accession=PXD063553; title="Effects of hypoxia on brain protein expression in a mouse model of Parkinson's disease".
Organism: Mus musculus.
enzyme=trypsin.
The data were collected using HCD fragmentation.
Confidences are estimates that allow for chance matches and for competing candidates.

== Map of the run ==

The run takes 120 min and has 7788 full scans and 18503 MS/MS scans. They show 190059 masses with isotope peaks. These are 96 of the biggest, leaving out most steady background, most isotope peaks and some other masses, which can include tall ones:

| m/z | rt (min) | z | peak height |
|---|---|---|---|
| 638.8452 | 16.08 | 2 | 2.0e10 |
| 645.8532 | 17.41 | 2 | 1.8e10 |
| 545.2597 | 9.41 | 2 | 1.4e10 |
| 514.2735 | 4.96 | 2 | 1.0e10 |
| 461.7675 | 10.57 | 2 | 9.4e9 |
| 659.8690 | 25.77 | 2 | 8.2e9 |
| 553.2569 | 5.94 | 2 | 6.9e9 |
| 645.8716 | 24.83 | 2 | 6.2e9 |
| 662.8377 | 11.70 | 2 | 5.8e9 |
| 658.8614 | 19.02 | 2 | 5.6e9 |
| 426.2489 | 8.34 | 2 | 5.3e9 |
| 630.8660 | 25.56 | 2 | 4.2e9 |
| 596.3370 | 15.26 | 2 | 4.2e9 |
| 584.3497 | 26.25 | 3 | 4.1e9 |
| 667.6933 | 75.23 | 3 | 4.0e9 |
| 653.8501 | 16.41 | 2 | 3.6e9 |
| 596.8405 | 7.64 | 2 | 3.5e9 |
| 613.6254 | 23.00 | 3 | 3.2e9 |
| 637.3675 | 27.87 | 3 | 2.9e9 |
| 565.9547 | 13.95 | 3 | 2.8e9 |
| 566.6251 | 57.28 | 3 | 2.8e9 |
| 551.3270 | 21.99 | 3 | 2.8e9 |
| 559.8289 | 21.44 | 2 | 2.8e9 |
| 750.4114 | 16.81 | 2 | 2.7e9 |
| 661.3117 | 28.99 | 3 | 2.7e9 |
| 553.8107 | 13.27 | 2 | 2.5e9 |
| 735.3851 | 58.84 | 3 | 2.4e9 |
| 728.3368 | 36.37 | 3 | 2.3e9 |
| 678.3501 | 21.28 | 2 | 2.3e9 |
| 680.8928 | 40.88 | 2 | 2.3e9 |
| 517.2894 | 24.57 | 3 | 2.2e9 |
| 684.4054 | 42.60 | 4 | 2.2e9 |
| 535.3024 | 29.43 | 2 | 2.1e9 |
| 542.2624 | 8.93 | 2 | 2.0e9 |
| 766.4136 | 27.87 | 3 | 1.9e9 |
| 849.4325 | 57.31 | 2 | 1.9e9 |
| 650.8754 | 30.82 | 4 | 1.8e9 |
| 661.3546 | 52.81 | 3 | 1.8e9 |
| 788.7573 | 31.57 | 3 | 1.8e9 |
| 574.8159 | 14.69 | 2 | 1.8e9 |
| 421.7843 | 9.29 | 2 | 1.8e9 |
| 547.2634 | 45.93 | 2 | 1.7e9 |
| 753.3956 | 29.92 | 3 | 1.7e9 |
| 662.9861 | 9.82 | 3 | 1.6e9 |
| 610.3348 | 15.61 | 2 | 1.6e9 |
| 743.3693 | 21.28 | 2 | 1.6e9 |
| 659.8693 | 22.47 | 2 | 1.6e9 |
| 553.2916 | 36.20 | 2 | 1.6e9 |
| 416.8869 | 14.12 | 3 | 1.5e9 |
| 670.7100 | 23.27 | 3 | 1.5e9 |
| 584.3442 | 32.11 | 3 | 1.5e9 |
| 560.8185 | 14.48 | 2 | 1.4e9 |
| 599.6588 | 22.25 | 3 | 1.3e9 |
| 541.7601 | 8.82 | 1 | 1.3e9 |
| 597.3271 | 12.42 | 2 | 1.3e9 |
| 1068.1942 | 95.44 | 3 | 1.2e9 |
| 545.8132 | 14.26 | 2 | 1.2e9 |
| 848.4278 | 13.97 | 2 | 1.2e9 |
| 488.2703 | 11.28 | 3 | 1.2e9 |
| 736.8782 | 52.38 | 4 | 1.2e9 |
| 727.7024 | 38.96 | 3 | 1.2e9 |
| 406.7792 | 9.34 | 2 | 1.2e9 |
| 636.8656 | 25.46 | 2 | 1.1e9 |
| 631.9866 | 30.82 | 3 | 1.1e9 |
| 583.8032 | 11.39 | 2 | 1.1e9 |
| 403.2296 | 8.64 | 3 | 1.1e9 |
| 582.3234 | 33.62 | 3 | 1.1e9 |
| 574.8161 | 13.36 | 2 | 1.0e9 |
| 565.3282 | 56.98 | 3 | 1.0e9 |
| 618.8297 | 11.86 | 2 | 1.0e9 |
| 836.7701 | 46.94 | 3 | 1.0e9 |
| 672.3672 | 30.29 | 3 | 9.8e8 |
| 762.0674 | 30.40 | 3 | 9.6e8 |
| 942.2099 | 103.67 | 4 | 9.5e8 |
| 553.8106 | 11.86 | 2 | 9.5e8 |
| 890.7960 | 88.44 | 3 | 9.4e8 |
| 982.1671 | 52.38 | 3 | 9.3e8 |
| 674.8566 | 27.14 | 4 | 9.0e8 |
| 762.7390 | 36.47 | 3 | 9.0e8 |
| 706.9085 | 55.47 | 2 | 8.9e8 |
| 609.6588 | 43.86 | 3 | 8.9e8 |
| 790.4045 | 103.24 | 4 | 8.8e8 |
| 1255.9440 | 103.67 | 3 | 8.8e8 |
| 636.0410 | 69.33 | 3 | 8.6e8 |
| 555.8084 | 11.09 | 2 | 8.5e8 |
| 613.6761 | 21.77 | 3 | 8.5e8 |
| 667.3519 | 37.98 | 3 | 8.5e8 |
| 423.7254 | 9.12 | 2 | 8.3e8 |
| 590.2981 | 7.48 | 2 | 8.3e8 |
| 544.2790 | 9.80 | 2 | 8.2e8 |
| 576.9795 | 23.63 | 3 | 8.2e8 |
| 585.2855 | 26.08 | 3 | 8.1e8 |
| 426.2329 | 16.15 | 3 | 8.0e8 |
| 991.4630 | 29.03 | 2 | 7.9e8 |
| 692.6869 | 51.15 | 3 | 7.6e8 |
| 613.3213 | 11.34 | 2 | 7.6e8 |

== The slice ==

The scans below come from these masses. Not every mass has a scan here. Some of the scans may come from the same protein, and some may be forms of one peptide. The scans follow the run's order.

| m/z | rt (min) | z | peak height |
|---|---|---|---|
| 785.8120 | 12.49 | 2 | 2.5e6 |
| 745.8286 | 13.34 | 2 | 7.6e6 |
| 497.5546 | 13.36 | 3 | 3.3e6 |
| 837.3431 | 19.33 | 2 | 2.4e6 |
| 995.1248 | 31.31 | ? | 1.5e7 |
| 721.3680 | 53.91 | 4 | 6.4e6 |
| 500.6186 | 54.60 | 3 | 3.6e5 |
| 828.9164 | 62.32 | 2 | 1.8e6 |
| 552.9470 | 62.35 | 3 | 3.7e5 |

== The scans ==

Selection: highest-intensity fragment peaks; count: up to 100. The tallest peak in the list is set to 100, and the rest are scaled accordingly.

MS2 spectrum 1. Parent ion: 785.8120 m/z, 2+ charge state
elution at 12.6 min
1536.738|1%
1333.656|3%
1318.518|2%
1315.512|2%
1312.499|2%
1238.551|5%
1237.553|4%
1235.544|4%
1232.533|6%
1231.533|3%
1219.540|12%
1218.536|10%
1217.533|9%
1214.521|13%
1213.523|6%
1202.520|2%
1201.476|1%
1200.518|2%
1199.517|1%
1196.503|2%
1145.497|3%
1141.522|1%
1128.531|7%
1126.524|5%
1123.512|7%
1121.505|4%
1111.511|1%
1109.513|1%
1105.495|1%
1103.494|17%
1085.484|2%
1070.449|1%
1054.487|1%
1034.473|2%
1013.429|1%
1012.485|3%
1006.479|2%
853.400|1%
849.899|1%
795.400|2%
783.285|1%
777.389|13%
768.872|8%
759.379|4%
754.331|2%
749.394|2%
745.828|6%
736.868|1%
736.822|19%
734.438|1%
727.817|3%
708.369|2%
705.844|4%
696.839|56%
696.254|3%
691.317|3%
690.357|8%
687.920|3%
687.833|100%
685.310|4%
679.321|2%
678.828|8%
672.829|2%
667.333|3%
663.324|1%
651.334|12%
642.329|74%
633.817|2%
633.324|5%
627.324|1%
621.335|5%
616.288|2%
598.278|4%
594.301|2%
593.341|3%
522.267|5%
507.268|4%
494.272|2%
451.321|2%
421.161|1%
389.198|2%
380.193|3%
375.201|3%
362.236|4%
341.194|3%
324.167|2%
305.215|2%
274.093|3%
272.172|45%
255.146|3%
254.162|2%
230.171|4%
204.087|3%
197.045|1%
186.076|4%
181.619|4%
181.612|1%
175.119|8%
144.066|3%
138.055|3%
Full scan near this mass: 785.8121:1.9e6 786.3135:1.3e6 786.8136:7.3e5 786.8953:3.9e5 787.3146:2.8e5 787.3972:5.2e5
Matches:
- [+304.2071]-GC[+57.0215]VS[+79.9663]SPC[+57.0215]S[+79.9663]PR 95%
- [+304.2071]-GC[+57.0215]VSS[+79.9663]PC[+57.0215]S[+79.9663]PR 5%
Matched peaks (top candidate): {"175.119": "y(1)", "254.162": "y(2)-H2O", "255.146": "y(2)-NH3", "272.172": "y(2)", "305.215": "whole tag", "341.194": "y(3)-H3PO4", "362.236": "b(1)", "421.161": "y(3)-H2O", "494.272": "a(2)", "522.267": "b(2)", "593.341": "a(3)", "598.278": "y(5)-H3PO4", "621.335": "b(3)", "685.310": "y(6)-H3PO4", "690.357": "b(4)-H3PO4", "696.254": "y(5)", "736.822": "prec-H3PO4 2+", "777.389": "b(5)-H3PO4", "783.285": "y(6)", "1034.473": "b(7)-H3PO4", "1201.476": "b(8)-H3PO4"}

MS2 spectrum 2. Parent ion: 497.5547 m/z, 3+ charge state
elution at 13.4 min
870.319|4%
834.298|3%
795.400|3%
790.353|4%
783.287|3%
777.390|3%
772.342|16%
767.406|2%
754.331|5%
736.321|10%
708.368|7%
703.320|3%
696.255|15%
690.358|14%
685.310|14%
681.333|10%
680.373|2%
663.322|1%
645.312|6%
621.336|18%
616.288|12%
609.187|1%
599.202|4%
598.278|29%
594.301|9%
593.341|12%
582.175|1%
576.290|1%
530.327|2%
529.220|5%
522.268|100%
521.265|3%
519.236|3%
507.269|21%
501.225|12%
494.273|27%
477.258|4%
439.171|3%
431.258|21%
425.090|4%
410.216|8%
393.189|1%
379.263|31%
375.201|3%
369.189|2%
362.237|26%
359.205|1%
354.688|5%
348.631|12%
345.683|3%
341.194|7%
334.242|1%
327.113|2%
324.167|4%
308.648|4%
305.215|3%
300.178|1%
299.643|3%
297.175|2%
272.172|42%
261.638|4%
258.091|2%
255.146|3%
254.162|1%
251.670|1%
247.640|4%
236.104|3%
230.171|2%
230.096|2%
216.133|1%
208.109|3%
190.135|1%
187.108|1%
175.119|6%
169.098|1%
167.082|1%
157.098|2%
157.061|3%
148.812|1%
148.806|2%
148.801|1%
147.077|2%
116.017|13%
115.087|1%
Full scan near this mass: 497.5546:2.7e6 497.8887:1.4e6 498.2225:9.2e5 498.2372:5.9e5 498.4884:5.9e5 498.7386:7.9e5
Compared with scan 1, the neutral mass is about 79.97 Da lighter. The peaks in common include that scan's b(1), b(2), b(3), y(1), y(2), y(5) and y(6).
Matches:
- [+304.2071]-GC[+57.0215]VSSPC[+57.0215]S[+79.9663]PR 99%
Matched peaks: {"169.098": "int(VS-H2O)", "175.119": "y(1)", "187.108": "int(VS)", "230.096": "int(PC[+57.0215]-CO)", "254.162": "y(2)-H2O", "255.146": "y(2)-NH3", "258.091": "int(PC[+57.0215])", "272.172": "y(2)", "299.643": "y(5)-H3PO4 2+", "305.215": "whole tag", "334.242": "a(1)", "341.194": "y(3)-H3PO4", "348.631": "y(5) 2+", "362.237": "b(1)", "425.090": "int(PC[+57.0215]S[+79.9663])", "439.171": "y(3)", "494.273": "a(2)", "501.225": "y(4)-H3PO4", "522.268": "b(2)", "582.175": "y(4)-NH3", "593.341": "a(3)", "598.278": "y(5)-H3PO4", "599.202": "y(4)", "621.336": "b(3)", "680.373": "a(4)", "685.310": "y(6)-H3PO4", "690.358": "b(4)-H2O", "696.255": "y(5)", "708.368": "b(4)", "767.406": "a(5)", "772.342": "y(7)-H3PO4", "777.390": "b(5)-H2O", "783.287": "y(6)", "795.400": "b(5)", "870.319": "y(7)"}

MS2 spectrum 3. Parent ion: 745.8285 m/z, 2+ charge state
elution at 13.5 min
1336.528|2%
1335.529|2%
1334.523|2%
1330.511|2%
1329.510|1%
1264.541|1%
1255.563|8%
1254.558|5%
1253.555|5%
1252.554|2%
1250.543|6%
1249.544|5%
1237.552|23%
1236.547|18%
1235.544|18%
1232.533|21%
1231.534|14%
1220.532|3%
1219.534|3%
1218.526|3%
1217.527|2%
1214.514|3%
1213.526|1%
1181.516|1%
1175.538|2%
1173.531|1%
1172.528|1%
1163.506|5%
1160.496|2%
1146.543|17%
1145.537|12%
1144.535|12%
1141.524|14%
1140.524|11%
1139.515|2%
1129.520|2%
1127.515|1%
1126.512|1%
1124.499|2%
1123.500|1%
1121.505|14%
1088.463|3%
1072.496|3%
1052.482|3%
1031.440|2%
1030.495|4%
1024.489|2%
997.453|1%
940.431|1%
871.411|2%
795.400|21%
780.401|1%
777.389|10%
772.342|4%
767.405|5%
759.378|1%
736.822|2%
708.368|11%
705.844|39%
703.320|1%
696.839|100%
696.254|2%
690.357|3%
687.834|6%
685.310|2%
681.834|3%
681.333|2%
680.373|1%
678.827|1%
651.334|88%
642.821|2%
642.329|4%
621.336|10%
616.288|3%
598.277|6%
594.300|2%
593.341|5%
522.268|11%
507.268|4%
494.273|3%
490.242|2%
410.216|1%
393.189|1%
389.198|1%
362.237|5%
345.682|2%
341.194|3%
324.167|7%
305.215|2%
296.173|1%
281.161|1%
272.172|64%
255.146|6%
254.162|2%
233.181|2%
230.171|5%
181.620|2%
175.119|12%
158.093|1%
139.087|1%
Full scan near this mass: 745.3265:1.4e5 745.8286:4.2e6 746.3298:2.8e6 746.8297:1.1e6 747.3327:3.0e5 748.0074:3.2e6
Same neutral mass as scan 2, in a different charge state and at about the same time. Recurring here: scan 2's b(1), b(2), b(3), b(4), b(5), y(1), y(2) and y(5).
Matches:
- [+304.2071]-GC[+57.0215]VSSPC[+57.0215]S[+79.9663]PR 99%
Matched peaks: {"158.093": "y(1)-NH3", "175.119": "y(1)", "254.162": "y(2)-H2O", "255.146": "y(2)-NH3", "272.172": "y(2)", "305.215": "whole tag", "341.194": "y(3)-H3PO4", "362.237": "b(1)", "494.273": "a(2)", "522.268": "b(2)", "593.341": "a(3)", "598.277": "y(5)-H3PO4", "621.336": "b(3)", "680.373": "a(4)", "685.310": "y(6)-H3PO4", "690.357": "b(4)-H2O", "696.254": "y(5)", "696.839": "prec-H3PO4 2+", "708.368": "b(4)", "736.822": "prec-H2O 2+", "767.405": "a(5)", "772.342": "y(7)-H3PO4", "777.389": "b(5)-H2O", "795.400": "b(5)", "871.411": "y(8)-H3PO4", "1024.489": "a(7)", "1031.440": "y(9)-H3PO4", "1052.482": "b(7)", "1121.505": "b(8)-H3PO4"}

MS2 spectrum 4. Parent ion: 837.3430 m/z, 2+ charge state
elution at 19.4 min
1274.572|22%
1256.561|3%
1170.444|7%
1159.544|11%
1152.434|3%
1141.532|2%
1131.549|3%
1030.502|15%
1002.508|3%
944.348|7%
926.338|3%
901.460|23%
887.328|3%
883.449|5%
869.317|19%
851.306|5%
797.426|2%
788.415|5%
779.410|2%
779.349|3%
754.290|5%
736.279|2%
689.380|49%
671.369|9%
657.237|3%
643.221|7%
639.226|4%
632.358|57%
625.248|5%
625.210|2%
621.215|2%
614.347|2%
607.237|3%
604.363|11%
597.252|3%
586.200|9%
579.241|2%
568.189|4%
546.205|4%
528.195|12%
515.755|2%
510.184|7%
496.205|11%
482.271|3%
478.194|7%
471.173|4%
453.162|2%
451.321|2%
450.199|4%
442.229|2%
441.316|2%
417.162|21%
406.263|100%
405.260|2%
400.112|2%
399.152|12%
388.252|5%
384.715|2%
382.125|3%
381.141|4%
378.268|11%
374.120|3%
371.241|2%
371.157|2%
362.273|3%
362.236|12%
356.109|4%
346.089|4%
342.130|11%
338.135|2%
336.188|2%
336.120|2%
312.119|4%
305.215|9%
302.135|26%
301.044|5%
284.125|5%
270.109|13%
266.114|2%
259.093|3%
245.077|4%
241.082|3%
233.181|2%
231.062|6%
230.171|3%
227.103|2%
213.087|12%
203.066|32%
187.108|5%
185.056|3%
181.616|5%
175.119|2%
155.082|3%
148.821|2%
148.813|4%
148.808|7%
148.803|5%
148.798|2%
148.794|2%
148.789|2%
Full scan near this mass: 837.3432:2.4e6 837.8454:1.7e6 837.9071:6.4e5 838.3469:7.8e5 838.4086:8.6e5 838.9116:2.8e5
Matches:
- [+304.2071]-TPEGPDEEDVS[+79.9663]D 99%
Matched peaks: {"155.082": "int(GP)", "203.066": "y(2)-H3PO4", "213.087": "int(PD)", "227.103": "int(PE)", "241.082": "int(EE-H2O)", "245.077": "int(DE)", "259.093": "int(EE)", "266.114": "int(PEG-H2O)", "270.109": "int(GPD)", "284.125": "int(PEG)", "301.044": "y(2)", "302.135": "y(3)-H3PO4", "305.215": "whole tag", "342.130": "int(PDE)", "356.109": "int(DEE-H2O)", "374.120": "int(DEE)", "378.268": "a(1)", "399.152": "int(EGPD)", "400.112": "y(3)", "406.263": "b(1)", "417.162": "y(4)-H3PO4", "471.173": "int(PDEE)", "496.205": "int(PEGPD)", "546.205": "y(5)-H3PO4", "586.200": "int(PDEED)", "604.363": "a(3)", "614.347": "b(3)-H2O", "625.248": "int(PEGPDE)", "632.358": "b(3)", "671.369": "b(4)-H2O", "689.380": "b(4)", "883.449": "b(6)-H2O", "887.328": "y(8)-H3PO4", "901.460": "b(6)", "944.348": "y(9)-H3PO4", "1002.508": "a(7)", "1030.502": "b(7)", "1131.549": "a(8)", "1141.532": "b(8)-H2O", "1159.544": "b(8)", "1170.444": "y(11)-H3PO4", "1256.561": "b(9)-H2O", "1274.572": "b(9)"}

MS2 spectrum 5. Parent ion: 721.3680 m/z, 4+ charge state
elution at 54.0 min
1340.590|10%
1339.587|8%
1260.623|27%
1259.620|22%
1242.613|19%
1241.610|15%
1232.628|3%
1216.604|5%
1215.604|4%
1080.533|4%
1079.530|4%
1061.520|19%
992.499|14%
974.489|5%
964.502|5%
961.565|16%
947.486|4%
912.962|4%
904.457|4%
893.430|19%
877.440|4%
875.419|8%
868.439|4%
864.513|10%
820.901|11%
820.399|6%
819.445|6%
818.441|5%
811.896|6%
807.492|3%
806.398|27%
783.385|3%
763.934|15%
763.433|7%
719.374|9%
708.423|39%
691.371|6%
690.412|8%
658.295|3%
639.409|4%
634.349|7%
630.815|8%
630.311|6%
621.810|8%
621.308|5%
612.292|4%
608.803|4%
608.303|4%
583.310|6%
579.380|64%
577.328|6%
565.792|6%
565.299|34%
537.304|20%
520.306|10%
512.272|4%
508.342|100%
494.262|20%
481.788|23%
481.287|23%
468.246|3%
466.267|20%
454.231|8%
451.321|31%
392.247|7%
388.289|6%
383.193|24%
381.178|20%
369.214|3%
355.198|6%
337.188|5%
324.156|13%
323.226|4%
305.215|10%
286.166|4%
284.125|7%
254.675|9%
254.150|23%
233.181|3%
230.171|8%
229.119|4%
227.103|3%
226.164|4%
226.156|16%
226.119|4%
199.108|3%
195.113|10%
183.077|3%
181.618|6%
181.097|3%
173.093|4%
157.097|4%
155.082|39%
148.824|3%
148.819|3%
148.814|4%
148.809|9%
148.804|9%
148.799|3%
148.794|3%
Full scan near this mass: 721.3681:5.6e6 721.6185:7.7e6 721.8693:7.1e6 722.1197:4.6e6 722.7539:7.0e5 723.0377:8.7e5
Matches:
- [+304.2071]-SQGGGDSVS[+79.9663]PTPPEGLAPGVEAGK[+304.2071] 55%
- [+304.2071]-SQGGGDSVSPT[+79.9663]PPEGLAPGVEAGK[+304.2071] 40%
Matched peaks (top candidate): {"155.082": "int(PG)", "157.097": "int(GV)", "181.097": "int(PT-H2O)", "195.113": "int(PP)", "199.108": "int(PT)", "226.119": "int(APG)", "226.164": "y(1) 2+", "227.103": "int(PE)", "229.119": "int(VE)", "254.150": "int(PGV)", "254.675": "y(2) 2+", "284.125": "int(PEG)", "305.215": "whole tag", "324.156": "int(PPE)", "381.178": "int(PPEG)", "383.193": "int(PGVE)", "392.247": "b(1)", "451.321": "y(1)", "454.231": "int(PGVEA)", "468.246": "int(PEGLA)", "481.287": "y(7) 2+", "481.788": "y(7) 2+ 13C", "494.262": "int(PPEGL)", "508.342": "y(2)", "520.306": "b(2)", "565.299": "int(PPEGLA)", "577.328": "b(3)", "579.380": "y(3)", "634.349": "b(4)", "690.412": "y(4)-H2O", "691.371": "b(5)", "708.423": "y(4)", "763.433": "y(13) 2+", "806.398": "b(6)", "807.492": "y(5)", "864.513": "y(6)", "875.419": "b(7)-H2O", "893.430": "b(7)", "961.565": "y(7)", "964.502": "a(8)", "974.489": "b(8)-H2O", "992.499": "b(8)", "1061.520": "b(9)-H3PO4", "1259.620": "b(11)-H3PO4", "1260.623": "b(11)-H3PO4 13C", "1339.587": "b(11)-H2O", "1340.590": "b(11)-H2O 13C"}

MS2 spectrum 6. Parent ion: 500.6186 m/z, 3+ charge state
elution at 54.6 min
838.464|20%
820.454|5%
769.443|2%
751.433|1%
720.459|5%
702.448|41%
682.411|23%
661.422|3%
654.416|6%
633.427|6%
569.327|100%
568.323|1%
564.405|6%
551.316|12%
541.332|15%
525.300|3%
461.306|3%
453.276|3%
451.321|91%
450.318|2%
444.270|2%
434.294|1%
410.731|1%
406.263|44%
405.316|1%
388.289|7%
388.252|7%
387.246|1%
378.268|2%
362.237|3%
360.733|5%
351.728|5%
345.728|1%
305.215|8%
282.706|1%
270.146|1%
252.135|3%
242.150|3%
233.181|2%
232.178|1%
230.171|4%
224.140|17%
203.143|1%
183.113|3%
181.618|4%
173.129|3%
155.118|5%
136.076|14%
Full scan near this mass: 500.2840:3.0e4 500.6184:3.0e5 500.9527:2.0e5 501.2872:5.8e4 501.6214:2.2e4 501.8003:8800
Matches:
- [+304.2071]-TYLSS[+79.9663]LK[+304.2071] 95%
Matched peaks: {"136.076": "imm(Y)", "282.706": "y(2) 2+", "305.215": "whole tag", "360.733": "y(4)-H3PO4 2+", "378.268": "a(1)", "406.263": "b(1)", "434.294": "y(1)-NH3", "451.321": "y(1)", "541.332": "a(2)", "551.316": "b(2)-H2O", "564.405": "y(2)", "569.327": "b(2)", "633.427": "y(3)-H3PO4", "654.416": "a(3)", "682.411": "b(3)", "720.459": "y(4)-H3PO4", "751.433": "b(4)-H2O", "769.443": "b(4)", "838.464": "b(5)-H3PO4"}

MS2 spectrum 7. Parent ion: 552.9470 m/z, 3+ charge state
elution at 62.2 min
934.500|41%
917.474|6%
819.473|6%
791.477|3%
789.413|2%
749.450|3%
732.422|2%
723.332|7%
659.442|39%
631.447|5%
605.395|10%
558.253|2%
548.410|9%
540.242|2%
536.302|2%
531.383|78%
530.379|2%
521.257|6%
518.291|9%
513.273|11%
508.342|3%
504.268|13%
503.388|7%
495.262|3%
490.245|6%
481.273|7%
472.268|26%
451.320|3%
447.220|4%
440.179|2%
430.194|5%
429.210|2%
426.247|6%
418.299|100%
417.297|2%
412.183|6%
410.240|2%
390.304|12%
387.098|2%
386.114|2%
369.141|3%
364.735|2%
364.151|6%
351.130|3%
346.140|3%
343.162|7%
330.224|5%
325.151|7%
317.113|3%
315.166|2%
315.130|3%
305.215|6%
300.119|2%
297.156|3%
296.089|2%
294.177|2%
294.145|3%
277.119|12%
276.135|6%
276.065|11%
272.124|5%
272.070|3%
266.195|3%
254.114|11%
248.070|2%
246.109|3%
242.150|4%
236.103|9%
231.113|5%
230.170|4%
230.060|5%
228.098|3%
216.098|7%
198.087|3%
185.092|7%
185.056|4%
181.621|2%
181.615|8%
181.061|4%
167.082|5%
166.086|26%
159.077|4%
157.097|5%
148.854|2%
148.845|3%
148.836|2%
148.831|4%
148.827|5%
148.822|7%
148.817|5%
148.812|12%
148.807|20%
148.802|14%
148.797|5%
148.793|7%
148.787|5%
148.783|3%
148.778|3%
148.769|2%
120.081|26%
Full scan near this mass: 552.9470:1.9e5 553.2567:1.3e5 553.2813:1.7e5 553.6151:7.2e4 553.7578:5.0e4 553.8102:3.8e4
Matches:
- [+304.2071]-LLQC[+57.0215]DPSSASQF 99%
Matched peaks: {"120.081": "imm(F)", "157.097": "int(PS-CO)", "159.077": "int(SA)", "166.086": "y(1)", "167.082": "int(PS-H2O)", "185.092": "int(PS)", "198.087": "int(SQ-H2O)", "216.098": "int(SQ)", "228.098": "int(SSA-H2O)", "242.150": "int(LQ)", "246.109": "int(SSA)", "248.070": "int(C[+57.0215]D-CO)", "254.114": "int(PSS-H2O)", "272.124": "int(PSS)", "276.065": "int(C[+57.0215]D)", "276.135": "y(2)-H2O", "277.119": "y(2)-NH3", "294.145": "y(2)", "300.119": "int(DPS)", "305.215": "whole tag", "343.162": "int(PSSA)", "364.151": "y(3)-NH3", "390.304": "a(1)", "418.299": "b(1)", "430.194": "int(PSSAS)", "503.388": "a(2)", "531.383": "b(2)", "558.253": "int(PSSASQ)", "631.447": "a(3)", "659.442": "b(3)", "723.332": "y(7)", "791.477": "a(4)", "819.473": "b(4)", "917.474": "b(5)-NH3", "934.500": "b(5)"}

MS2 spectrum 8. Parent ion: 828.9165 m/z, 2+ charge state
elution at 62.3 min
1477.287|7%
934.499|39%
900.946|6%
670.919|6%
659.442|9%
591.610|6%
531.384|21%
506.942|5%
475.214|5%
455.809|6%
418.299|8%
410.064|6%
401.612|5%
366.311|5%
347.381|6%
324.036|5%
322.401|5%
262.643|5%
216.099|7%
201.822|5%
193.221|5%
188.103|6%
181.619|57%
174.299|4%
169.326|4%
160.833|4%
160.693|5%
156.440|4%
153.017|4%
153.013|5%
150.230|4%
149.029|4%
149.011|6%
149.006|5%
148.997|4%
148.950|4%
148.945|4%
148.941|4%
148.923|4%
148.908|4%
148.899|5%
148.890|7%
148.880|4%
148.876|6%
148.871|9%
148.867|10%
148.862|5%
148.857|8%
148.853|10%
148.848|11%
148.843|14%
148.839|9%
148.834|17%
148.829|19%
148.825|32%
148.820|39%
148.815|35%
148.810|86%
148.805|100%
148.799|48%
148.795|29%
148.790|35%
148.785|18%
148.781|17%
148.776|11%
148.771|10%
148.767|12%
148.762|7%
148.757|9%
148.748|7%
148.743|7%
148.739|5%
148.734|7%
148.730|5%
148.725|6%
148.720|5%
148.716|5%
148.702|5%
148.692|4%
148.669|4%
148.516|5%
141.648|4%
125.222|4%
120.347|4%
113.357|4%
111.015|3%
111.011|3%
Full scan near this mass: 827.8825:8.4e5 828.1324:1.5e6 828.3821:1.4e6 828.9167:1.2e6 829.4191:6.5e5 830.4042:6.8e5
Same neutral mass as scan 7, in a different charge state and at about the same time. The peaks in common include that scan's b(1), b(2), b(3) and b(5).
Matches:
- [+304.2071]-LLQC[+57.0215]DPSSASQF 90%
Matched peaks: {"418.299": "b(1)", "531.384": "b(2)", "659.442": "b(3)", "934.499": "b(5)"}

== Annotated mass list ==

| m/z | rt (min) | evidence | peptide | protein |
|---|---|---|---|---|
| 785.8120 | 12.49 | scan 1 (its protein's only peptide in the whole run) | [+304.2071]-GC[+57.0215]VS[+79.9663]SPC[+57.0215]S[+79.9663]PR (site uncertain) | Tsc22d4 (rests on one peptide) |
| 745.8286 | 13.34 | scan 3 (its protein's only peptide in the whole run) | [+304.2071]-GC[+57.0215]VSSPC[+57.0215]S[+79.9663]PR | Tsc22d4 (rests on one peptide) |
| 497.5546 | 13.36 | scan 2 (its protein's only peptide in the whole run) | [+304.2071]-GC[+57.0215]VSSPC[+57.0215]S[+79.9663]PR | Tsc22d4 (rests on one peptide) |
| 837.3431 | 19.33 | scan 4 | [+304.2071]-TPEGPDEEDVS[+79.9663]D | Fgd2 |
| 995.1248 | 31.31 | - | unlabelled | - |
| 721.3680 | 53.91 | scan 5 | [+304.2071]-SQGGGDSVS[+79.9663]PTPPEGLAPGVEAGK[+304.2071] (site uncertain) | Abr |
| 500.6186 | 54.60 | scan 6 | [+304.2071]-TYLSS[+79.9663]LK[+304.2071] | Fgd2 (or a close relative) |
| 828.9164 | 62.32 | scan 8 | [+304.2071]-LLQC[+57.0215]DPSSASQF | Hpca (or a close relative) |
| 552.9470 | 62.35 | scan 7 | [+304.2071]-LLQC[+57.0215]DPSSASQF | Hpca (or a close relative) |

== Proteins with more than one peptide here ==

- Scans 4 and 6: 2 peptides of FYVE, RhoGEF and PH domain-containing protein 2 (Fgd2, Q8BY35). These scans cover residues 70-76 and 644-655 of its 655 residues. 1 of the peptides could also come from a close relative.